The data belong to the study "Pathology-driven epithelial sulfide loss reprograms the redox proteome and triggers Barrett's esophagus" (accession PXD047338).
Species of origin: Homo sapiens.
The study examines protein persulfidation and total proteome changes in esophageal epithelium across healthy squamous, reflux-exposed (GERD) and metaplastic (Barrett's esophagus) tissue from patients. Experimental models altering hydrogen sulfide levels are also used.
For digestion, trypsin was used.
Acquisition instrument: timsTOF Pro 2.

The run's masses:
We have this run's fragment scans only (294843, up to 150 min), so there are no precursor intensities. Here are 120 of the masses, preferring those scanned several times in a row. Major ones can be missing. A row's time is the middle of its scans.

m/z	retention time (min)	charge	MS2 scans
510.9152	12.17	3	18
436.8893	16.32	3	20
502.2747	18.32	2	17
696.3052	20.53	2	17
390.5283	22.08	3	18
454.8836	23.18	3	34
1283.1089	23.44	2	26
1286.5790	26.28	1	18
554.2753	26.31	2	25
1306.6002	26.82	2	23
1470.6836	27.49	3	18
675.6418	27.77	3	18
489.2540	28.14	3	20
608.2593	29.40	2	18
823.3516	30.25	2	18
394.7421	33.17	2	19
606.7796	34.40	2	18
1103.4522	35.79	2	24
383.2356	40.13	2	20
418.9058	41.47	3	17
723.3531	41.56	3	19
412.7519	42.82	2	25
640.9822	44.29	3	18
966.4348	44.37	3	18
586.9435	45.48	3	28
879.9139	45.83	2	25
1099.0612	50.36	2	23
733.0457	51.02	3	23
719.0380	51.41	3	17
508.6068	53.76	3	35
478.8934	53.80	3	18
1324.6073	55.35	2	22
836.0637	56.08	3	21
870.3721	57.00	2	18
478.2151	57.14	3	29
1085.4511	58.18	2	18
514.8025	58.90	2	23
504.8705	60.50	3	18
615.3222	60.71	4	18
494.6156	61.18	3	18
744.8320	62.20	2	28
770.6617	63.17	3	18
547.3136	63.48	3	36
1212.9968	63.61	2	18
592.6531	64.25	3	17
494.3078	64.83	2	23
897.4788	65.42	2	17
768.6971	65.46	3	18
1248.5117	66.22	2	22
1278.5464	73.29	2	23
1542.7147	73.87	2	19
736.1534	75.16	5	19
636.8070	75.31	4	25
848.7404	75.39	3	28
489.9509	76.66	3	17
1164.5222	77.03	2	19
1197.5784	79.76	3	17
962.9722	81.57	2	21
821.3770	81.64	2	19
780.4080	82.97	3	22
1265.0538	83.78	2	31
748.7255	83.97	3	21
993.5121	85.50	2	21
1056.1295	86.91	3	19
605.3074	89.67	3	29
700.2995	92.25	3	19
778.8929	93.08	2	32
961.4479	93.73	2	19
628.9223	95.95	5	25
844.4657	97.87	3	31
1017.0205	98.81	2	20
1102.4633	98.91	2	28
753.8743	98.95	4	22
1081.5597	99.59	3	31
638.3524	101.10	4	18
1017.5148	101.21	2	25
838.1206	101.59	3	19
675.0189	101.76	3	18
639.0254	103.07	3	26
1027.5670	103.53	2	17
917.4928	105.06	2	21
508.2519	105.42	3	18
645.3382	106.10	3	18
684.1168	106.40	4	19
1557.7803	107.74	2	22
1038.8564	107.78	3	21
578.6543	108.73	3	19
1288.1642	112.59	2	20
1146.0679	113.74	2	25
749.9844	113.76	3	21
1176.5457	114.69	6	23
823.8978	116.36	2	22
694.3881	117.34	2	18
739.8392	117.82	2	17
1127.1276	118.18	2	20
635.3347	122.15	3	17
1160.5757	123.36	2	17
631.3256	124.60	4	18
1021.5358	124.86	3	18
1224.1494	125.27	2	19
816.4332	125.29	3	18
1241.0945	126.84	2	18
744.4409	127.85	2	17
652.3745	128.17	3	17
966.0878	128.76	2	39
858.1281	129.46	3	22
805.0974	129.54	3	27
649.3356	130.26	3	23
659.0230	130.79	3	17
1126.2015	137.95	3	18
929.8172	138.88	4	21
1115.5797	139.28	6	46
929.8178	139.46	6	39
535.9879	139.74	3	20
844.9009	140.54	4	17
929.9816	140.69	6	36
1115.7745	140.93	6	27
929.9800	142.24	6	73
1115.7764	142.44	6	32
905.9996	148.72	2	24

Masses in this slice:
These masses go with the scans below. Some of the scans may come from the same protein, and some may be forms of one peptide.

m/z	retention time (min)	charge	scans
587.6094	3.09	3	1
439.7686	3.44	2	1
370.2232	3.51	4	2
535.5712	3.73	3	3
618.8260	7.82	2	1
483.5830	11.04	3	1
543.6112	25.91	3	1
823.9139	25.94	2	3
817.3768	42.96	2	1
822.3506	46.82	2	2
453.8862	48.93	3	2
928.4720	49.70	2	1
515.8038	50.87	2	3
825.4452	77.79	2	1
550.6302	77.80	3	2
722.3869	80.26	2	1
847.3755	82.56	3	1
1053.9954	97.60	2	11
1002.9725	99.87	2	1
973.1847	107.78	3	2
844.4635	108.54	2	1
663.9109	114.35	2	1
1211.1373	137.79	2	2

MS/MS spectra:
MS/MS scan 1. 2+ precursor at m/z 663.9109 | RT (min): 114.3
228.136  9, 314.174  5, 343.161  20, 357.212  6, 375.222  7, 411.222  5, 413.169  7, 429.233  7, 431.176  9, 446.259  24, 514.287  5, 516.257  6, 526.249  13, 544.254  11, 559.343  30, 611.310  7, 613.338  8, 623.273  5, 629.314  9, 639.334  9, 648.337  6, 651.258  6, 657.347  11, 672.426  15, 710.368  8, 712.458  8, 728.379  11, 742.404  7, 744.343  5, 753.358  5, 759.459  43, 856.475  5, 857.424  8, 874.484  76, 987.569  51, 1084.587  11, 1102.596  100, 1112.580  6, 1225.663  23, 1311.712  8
Call: STVLTIPEIIIK
How sure: 0.55
Alternatives: -
Protein: Coagulation factor XIII A chain (F13A1, P00488), if the peptide is right
Annotation:
712.458,y6

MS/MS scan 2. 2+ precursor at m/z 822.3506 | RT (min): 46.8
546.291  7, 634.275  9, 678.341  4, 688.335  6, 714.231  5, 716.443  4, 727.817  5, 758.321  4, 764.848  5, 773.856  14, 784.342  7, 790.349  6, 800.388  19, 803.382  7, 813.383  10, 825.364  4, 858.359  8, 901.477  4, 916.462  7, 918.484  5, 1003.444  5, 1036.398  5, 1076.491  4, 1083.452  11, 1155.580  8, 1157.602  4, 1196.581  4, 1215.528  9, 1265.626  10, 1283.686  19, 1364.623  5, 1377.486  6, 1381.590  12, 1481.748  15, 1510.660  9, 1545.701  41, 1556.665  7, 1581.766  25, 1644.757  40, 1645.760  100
Call: DM[Oxidation]QGLS[Phospho]LDAASQPSK
How sure: 0.98
Alternatives: -
Protein: Multivesicular body subunit 12A (MVB12A, Q96EY5)
Annotation:
546.291,y5
803.382,y8
916.462,y9
1083.452,y10
764.848,y14++
1155.580,y12-H3PO4
1364.623,y13-NH3
1510.660,y14-H2O
858.359,b8-H3PO4
1215.528,b12-H3PO4
790.349,prec-CH4SO++

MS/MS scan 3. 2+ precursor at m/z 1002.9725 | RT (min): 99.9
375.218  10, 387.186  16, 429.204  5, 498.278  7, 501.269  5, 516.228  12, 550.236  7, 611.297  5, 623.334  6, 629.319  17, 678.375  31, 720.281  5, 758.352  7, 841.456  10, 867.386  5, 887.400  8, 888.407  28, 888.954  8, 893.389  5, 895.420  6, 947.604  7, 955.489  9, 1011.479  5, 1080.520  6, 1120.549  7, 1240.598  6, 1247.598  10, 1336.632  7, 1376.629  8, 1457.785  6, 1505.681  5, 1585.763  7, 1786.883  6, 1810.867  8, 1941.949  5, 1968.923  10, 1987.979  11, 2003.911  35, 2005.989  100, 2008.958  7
Call: SLADIEEEYNYGFVVEK
How sure: 0.99
Alternatives: -
Protein: Multivesicular body subunit 12A (MVB12A, Q96EY5)
Annotation:
375.218,y3
678.375,y6
841.456,y7
955.489,y8
1247.598,y10
1376.629,y11
1505.681,y12
867.386,y14++
387.186,b4
629.319,b6
758.352,b7
887.400,b8
611.297,b6-H2O

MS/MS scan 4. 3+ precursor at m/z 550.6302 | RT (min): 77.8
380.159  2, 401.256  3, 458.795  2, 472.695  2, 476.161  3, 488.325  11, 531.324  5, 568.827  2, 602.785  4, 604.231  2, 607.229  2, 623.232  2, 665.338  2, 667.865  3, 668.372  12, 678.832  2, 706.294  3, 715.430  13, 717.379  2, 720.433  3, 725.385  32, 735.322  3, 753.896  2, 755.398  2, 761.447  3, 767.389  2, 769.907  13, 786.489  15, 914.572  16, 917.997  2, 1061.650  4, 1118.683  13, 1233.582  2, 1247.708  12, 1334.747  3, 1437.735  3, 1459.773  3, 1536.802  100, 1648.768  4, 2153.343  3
Call: ISDSEGFKANLSLLR
How sure: 0.99
Alternatives: -
Protein: Splicing factor, proline- and glutamine-rich (SFPQ, P23246)
Annotation:
488.325,y4
786.489,y7
914.572,y8
1061.650,y9
531.324,y9++
1118.683,y10
1247.708,y11
1334.747,y12
667.865,y12++
725.385,y13++
1536.802,y14

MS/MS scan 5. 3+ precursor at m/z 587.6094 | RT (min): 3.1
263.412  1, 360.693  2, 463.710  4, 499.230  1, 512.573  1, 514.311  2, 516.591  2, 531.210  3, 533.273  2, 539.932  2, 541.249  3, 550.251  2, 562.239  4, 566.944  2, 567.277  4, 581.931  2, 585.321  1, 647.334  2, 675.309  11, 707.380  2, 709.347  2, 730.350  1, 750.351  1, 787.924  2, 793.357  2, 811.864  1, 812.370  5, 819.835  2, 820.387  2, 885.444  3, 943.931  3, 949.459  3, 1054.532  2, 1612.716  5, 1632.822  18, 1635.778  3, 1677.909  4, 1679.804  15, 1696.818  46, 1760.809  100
Call: RM[Oxidation]EELHNQEM[Oxidation]QKR
How sure: 0.90
Alternatives: -
Protein: Splicing factor, proline- and glutamine-rich (SFPQ, P23246)
Annotation:
949.459,y7
562.239,b4
675.309,b5
812.370,b6
463.710,b7++
514.311,y4-CH4SO
581.931,prec-NH3+++
1760.809,prec

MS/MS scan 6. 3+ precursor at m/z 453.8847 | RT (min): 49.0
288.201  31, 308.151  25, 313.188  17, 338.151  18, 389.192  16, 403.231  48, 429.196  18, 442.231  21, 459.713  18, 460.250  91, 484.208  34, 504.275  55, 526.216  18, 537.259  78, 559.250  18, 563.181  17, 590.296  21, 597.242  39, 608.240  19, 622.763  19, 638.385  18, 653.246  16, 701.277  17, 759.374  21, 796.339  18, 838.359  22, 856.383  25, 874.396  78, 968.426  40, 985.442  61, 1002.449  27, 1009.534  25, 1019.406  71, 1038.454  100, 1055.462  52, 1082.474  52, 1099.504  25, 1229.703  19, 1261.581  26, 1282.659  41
Call: EIAQDFKTDLR with an aluminium ion in place of three protons (+23.958 Da); the site is not settled
How sure: 0.30
Alternatives: -
Protein: Histone H3.3 (H3-3A, P84243) (or a close relative), if the peptide is right
Annotation:
288.201,y2
403.231,y3
504.275,y4
459.713,y7++
442.231,b4
856.383,b7
1099.504,y9-H2O
838.359,b7-H2O

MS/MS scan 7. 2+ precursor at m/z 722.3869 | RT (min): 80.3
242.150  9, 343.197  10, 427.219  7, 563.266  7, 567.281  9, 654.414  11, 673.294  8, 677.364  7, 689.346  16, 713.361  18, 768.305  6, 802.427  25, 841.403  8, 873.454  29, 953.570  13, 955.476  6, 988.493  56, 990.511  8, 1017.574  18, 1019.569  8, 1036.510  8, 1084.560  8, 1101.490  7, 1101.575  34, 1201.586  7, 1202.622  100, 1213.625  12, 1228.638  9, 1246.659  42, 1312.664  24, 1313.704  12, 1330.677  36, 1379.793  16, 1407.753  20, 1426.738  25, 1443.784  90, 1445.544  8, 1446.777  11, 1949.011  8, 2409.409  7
Call: IQTLDALNDALEK
How sure: 0.99
Alternatives: -
Protein: Death-associated protein-like 1 (DAPL1, A0PJW8)
Annotation:
689.346,y6
802.427,y7
988.493,y9
1101.575,y10
1202.622,y11
1330.677,y12
242.150,b2
343.197,b3
1084.560,y10-NH3
1312.664,y12-H2O

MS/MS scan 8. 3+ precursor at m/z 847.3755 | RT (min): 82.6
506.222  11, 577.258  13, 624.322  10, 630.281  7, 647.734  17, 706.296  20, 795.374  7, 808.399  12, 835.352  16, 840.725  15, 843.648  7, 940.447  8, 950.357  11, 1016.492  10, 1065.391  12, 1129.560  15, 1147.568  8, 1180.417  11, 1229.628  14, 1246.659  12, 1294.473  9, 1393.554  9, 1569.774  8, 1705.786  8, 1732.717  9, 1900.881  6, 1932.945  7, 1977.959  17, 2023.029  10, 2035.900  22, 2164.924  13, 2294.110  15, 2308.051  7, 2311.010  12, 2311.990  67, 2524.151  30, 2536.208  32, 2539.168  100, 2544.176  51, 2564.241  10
Call: EVFEFRPELVNDDDEEADDTR
How sure: 0.99
Alternatives: -
Protein: Zinc finger CCCH domain-containing protein 15 (ZC3H15, Q8WU90)
Annotation:
506.222,y4
577.258,y5
706.296,y6
835.352,y7
950.357,y8
1065.391,y9
1180.417,y10
1294.473,y11
647.734,y11++
1393.554,y12
1732.717,y15
2035.900,y17
2164.924,y18
2311.990,y19
808.399,b6
1147.568,b9
1246.659,b10
1705.786,b14
1016.492,b8-H2O
1129.560,b9-H2O
1229.628,b10-NH3

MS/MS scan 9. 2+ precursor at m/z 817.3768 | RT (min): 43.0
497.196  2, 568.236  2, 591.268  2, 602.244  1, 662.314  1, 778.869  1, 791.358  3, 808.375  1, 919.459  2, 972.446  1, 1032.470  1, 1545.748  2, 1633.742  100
Call: [Gln->pyro-Glu]-QEQQAFKEAADTER
How sure: 0.90
Alternatives: -
Protein: Cytoskeleton-associated protein 4 (CKAP4, Q07065)
Annotation:
591.268,y5
662.314,y6
791.358,y7
919.459,y8
497.196,b4
568.236,b5
972.446,b8
808.375,prec-H2O++
1633.742,prec

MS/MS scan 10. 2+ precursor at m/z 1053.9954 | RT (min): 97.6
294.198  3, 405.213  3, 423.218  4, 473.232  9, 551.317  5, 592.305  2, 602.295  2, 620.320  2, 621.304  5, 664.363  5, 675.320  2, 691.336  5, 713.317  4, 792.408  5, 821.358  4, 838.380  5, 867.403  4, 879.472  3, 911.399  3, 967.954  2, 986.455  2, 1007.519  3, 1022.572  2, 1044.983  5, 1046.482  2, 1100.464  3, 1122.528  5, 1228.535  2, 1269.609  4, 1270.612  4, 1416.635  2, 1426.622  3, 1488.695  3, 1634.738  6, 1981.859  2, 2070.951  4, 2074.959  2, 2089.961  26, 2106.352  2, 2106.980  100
Call: ATSNVFAM[Oxidation]FDQSQIQEFK
How sure: 0.99
Alternatives: -
Protein: Myosin regulatory light chain 12A (MYL12A, P19105) (or a close relative)
Annotation:
423.218,y3
664.363,y5
792.408,y6
879.472,y7
1007.519,y8
1122.528,y9
1269.609,y10
1416.635,y11
1634.738,y13
867.403,y14++
967.954,y16++
473.232,b5
691.336,b7
838.380,b8
1100.464,b10
1228.535,b11
405.213,y3-H2O
602.295,b6-H2O
821.358,b8-NH3
1426.622,b13-NH3
1044.983,prec-H2O++
1270.612,y10 iso1

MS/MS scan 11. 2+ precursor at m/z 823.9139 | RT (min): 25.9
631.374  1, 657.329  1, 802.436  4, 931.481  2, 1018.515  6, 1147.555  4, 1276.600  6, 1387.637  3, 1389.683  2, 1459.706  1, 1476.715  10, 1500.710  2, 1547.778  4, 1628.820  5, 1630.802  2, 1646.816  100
Call: VASLEESEGNKQDLK
How sure: 0.99
Alternatives: -
Protein: Cytoskeleton-associated protein 4 (CKAP4, Q07065)
Annotation:
631.374,y5
802.436,y7
931.481,y8
1018.515,y9
1147.555,y10
1276.600,y11
1389.683,y12
1476.715,y13
1387.637,b13
1500.710,b14
1646.816,prec

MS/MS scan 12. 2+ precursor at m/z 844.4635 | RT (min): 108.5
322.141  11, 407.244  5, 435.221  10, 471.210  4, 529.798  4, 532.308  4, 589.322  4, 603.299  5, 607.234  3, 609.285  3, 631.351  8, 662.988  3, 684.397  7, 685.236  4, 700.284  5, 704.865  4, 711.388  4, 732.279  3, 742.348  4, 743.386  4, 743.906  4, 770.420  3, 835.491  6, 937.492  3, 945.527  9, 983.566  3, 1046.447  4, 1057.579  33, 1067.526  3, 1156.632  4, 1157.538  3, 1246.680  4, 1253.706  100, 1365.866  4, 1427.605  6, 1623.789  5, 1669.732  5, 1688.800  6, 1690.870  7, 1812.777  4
Call: GTYIPVPIVSELQSGK
How sure: 0.90
Alternatives: -
Protein: Coagulation factor XIII A chain (F13A1, P00488)
Annotation:
532.308,y5
1057.579,y10
1253.706,y12
322.141,b3
435.221,b4
631.351,b6
1156.632,b11

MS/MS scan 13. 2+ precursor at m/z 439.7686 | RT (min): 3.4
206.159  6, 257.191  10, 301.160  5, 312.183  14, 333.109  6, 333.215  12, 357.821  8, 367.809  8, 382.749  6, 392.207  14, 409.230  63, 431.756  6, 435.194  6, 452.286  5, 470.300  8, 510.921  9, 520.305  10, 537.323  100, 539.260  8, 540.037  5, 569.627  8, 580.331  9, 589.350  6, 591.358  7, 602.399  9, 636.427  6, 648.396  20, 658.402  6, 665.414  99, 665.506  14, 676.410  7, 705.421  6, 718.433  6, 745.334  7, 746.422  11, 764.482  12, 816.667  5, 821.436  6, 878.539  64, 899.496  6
Call: GGVKKPHR
How sure: 0.99
Alternatives: -
Protein: Histone H3.3 (H3-3A, P84243) (or a close relative)
Annotation:
312.183,y2
409.230,y3
537.323,y4
665.414,y5
333.215,y5++
764.482,y6
382.749,y6++
470.300,b5
392.207,y3-NH3
520.305,y4-NH3
648.396,y5-NH3

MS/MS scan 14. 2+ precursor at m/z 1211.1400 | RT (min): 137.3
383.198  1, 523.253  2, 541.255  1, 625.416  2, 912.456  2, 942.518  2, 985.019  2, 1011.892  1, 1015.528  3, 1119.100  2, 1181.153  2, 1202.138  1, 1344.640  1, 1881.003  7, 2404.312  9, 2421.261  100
Call: EGPVASPPFM[Oxidation]DLEQAVLPAVIPK
How sure: 0.60
Alternatives: -
Protein: Serine/threonine-protein kinase WNK1 (WNK1, Q9H4A3), if the peptide is right
Annotation:
1881.003,y17
383.198,b4
541.255,b6
523.253,b6-H2O
1202.138,prec-H2O++
2421.261,prec

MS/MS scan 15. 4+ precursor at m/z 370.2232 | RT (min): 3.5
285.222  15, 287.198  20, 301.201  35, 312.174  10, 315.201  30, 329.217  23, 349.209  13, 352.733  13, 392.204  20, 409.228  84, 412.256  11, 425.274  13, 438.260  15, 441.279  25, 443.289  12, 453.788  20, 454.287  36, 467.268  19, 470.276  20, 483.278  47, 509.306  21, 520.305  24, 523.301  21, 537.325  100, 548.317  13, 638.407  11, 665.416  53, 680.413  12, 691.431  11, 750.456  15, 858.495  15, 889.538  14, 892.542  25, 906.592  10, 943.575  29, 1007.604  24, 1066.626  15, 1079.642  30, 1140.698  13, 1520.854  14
Call: K[Dimethyl]SAPSTGGVKKPHR
How sure: 0.15
Alternatives: [Dimethyl]-KSAPSTGGVKKPHR (prob. 0.15)
These differ only in where the modification sits.
Protein: Histone H3.3 (H3-3A, P84243), if the peptide is right
Annotation under the best match:
312.174,y2
409.228,y3
537.325,y4
665.416,y5
1066.626,y10
315.201,b3
412.256,b4
392.204,y3-NH3
520.305,y4-NH3

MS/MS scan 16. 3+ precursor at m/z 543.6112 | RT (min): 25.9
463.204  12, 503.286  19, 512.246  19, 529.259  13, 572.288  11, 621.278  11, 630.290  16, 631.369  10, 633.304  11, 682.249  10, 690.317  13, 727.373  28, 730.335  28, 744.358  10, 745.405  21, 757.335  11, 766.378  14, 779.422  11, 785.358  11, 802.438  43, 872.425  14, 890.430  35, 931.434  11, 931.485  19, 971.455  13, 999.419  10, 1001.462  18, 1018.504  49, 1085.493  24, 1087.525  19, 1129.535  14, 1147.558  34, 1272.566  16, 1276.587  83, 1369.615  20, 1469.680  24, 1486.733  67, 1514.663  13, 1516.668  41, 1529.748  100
Compared with scan 11, the neutral mass is about 18.00 Da lighter. The peaks in common include scan 11's y5, y7, y8, y9, y10 and y11. Moved by the same mass: scan 11's b13 to 1369.615.
Call: VAS[Dehydrated]LEESEGNKQDLK
How sure: 0.70
Alternatives: VASLE[Dehydrated]ESEGNKQDLK (prob. 0.10)
These differ only in where the modification sits.
Protein: Cytoskeleton-associated protein 4 (CKAP4, Q07065)
Annotation under the best match:
503.286,y4
631.369,y5
802.438,y7
931.485,y8
1018.504,y9
1147.558,y10
1276.587,y11
1529.748,y14
1369.615,b13
1129.535,y10-H2O
630.290,y11-NH3++

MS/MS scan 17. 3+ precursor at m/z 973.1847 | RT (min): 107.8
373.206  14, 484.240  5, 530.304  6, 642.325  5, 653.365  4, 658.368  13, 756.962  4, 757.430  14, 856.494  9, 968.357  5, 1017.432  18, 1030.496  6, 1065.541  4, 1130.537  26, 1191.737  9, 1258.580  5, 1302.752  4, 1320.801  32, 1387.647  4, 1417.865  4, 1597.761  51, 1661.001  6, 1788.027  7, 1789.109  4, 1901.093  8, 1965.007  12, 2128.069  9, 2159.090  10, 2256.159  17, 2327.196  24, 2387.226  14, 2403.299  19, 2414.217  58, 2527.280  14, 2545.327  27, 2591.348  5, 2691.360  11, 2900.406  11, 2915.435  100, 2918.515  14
Call: LLTTTPRPVIVEPLEQLDDEDGLPEK
How sure: 0.90
Alternatives: -
Protein: Splicing factor, proline- and glutamine-rich (SFPQ, P23246)
Annotation:
373.206,y3
1017.432,y9
1130.537,y10
1258.580,y11
1387.647,y12
1597.761,y14
2691.360,y24
1191.737,b11
1320.801,b12
1417.865,b13
1788.027,b16
1901.093,b17
2545.327,b23
1302.752,b12-H2O
756.962,b14-H2O++
2414.217,b22-H2O
2527.280,b23-H2O

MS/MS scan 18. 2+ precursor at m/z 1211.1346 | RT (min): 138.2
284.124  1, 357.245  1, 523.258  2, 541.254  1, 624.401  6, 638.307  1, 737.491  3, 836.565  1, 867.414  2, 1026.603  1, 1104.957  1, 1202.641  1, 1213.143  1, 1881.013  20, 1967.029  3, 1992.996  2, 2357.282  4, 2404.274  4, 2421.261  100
Call: EGPVASPPFM[Oxidation]DLEQAVLPAVIPK
How sure: 0.90
Alternatives: -
Protein: Serine/threonine-protein kinase WNK1 (WNK1, Q9H4A3)
Annotation:
357.245,y3
624.401,y6
737.491,y7
836.565,y8
1881.013,y17
284.124,b3
541.254,b6
638.307,b7
523.258,b6-H2O
1202.641,prec-NH3++
2421.261,prec

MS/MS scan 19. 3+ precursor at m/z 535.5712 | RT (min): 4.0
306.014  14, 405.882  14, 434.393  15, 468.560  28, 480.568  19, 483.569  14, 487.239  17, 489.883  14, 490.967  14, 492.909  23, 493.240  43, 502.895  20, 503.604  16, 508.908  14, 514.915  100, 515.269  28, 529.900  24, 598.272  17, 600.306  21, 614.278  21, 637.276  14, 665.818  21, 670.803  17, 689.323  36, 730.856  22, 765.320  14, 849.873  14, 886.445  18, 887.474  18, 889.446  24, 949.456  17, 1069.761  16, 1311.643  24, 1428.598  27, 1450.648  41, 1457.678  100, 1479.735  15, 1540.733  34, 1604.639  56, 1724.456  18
Call: M[Oxidation]EELHNQEM[Oxidation]QKR
How sure: 0.80
Alternatives: -
Protein: Splicing factor, proline- and glutamine-rich (SFPQ, P23246), if the peptide is right
Annotation:
949.456,y7
600.306,y9++
1457.678,y11
529.900,prec-NH3+++

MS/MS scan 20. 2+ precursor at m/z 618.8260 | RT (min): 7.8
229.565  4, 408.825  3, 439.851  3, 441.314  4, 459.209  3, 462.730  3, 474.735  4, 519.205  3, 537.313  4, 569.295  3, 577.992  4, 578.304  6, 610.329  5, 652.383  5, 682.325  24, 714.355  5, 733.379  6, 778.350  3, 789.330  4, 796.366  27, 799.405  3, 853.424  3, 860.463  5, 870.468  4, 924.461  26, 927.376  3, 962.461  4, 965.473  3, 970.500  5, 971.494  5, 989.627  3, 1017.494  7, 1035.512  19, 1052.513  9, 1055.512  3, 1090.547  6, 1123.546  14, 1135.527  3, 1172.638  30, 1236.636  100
Call: LAQKNPM[Oxidation]YQK
How sure: 0.99
Alternatives: -
Protein: Splicing factor, proline- and glutamine-rich (SFPQ, P23246)
Annotation:
682.325,y5
796.366,y6
924.461,y7
462.730,y7++
1052.513,y8
1123.546,y9
652.383,b6
799.405,b7
962.461,b8
1090.547,b9
860.463,y7-CH4SO
1035.512,y8-NH3
537.313,b5-H2O
1236.636,prec

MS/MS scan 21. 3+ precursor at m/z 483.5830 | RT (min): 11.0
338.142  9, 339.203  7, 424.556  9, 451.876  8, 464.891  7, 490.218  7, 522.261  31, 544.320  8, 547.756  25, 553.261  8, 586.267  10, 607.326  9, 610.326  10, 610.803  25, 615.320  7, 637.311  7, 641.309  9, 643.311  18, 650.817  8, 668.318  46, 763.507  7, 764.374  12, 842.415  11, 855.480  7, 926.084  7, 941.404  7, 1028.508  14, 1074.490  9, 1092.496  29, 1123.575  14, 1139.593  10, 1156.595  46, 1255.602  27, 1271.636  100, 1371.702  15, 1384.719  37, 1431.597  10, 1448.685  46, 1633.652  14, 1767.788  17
Call: IDKLEQDM[Oxidation]ERR
How sure: 0.90
Alternatives: -
Protein: Zinc finger CCCH domain-containing protein 15 (ZC3H15, Q8WU90)
Annotation:
490.218,y7++
1092.496,y8
610.803,y9++
668.318,y10++
842.415,b7
1028.508,y8-CH4SO
1074.490,y8-H2O
1156.595,y9-CH4SO
339.203,b3-H2O

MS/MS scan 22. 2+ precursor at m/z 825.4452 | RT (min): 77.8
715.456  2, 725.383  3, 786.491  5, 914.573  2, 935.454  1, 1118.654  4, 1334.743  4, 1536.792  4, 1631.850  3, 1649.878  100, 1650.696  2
The same neutral mass as scan 4, in a different charge state and at about the same time. Shared peaks include that scan's y7, y8, y12, y13++ and y14.
Call: ISDSEGFKANLSLLR
How sure: 0.99
Alternatives: -
Protein: Splicing factor, proline- and glutamine-rich (SFPQ, P23246)
Annotation:
715.456,y6
786.491,y7
914.573,y8
1118.654,y10
1334.743,y12
725.383,y13++
1536.792,y14
935.454,b9
1649.878,prec

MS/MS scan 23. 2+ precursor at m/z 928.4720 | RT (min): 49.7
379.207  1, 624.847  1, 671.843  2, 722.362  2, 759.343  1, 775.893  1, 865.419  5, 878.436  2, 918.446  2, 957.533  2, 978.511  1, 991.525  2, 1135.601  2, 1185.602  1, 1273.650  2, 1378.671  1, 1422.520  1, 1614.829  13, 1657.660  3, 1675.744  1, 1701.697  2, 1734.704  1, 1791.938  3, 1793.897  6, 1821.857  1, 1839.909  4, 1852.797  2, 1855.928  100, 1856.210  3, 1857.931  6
Call: LQHVEDGVLSM[Oxidation]QVASAR
How sure: 0.90
Alternatives: -
Protein: Cytoskeleton-associated protein 4 (CKAP4, Q07065)
Annotation:
865.419,y8
978.511,y9
1378.671,y13
379.207,b3
878.436,b8
991.525,b9
1855.928,prec

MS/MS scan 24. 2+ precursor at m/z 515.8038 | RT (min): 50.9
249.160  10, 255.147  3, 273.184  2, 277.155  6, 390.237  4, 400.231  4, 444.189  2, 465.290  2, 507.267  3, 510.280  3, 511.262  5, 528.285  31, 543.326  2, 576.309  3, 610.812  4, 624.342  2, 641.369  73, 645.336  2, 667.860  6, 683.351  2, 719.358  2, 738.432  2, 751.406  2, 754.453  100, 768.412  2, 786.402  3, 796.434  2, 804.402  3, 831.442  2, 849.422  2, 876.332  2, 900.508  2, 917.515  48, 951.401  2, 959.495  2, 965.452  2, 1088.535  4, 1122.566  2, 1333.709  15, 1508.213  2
Call: IYIIQQPR
How sure: 0.99
Alternatives: -
Protein: Death-associated protein-like 1 (DAPL1, A0PJW8)
Annotation:
400.231,y3
528.285,y4
641.369,y5
754.453,y6
917.515,y7
277.155,b2
390.237,b3
255.147,y2-NH3
511.262,y4-NH3
624.342,y5-NH3
249.160,a2

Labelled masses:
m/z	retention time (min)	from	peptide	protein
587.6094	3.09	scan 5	RM[Oxidation]EELHNQEM[Oxidation]QKR	SFPQ
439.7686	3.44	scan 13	GGVKKPHR	H3-3A (or a close relative)
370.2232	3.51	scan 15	K[Dimethyl]SAPSTGGVKKPHR (only a guess)	H3-3A, if the peptide is right
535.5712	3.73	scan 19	M[Oxidation]EELHNQEM[Oxidation]QKR (uncertain)	SFPQ, if the peptide is right
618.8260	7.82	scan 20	LAQKNPM[Oxidation]YQK	SFPQ
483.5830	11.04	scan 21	IDKLEQDM[Oxidation]ERR	ZC3H15
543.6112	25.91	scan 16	VAS[Dehydrated]LEESEGNKQDLK (site uncertain)	CKAP4
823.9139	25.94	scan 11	VASLEESEGNKQDLK	CKAP4
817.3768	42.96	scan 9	[Gln->pyro-Glu]-QEQQAFKEAADTER	CKAP4
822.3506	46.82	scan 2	DM[Oxidation]QGLS[Phospho]LDAASQPSK	MVB12A
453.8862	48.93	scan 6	EIAQDFKTDLR with an aluminium ion in place of three protons (+23.958 Da) (unlocalised) (only a guess)	H3-3A (or a close relative), if the peptide is right
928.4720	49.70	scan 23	LQHVEDGVLSM[Oxidation]QVASAR	CKAP4
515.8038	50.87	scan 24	IYIIQQPR	DAPL1
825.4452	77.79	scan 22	ISDSEGFKANLSLLR	SFPQ
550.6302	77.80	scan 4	ISDSEGFKANLSLLR	SFPQ
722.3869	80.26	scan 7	IQTLDALNDALEK	DAPL1
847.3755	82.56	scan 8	EVFEFRPELVNDDDEEADDTR	ZC3H15
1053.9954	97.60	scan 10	ATSNVFAM[Oxidation]FDQSQIQEFK	MYL12A (or a close relative)
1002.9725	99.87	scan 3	SLADIEEEYNYGFVVEK	MVB12A
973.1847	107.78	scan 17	LLTTTPRPVIVEPLEQLDDEDGLPEK	SFPQ
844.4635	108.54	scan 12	GTYIPVPIVSELQSGK	F13A1
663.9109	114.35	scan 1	STVLTIPEIIIK (uncertain)	F13A1, if the peptide is right
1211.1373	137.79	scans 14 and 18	EGPVASPPFM[Oxidation]DLEQAVLPAVIPK	WNK1

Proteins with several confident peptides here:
- Scans 2 and 3: 2 peptides of Multivesicular body subunit 12A (MVB12A, Q96EY5). These scans cover residues 165-179 and 246-262 of its 273 residues.
- Scans 4, 5, 17, 20 and 22: 4 peptides of Splicing factor, proline- and glutamine-rich (SFPQ, P23246). These scans cover residues 272-286, 437-472 and 548-560 of its 707 residues. Scan 19 may belong here too.
- Scans 7 and 24: 2 peptides of Death-associated protein-like 1 (DAPL1, A0PJW8). These scans cover residues 57-69 and 98-105 of its 107 residues.
- Scans 8 and 21: 2 peptides of Zinc finger CCCH domain-containing protein 15 (ZC3H15, Q8WU90). These scans cover residues 267-277 and 293-313 of its 426 residues.
- Scans 9, 11, 16 and 23: 3 peptides of Cytoskeleton-associated protein 4 (CKAP4, Q07065). These scans cover residues 273-287, 333-346 and 413-429 of its 602 residues.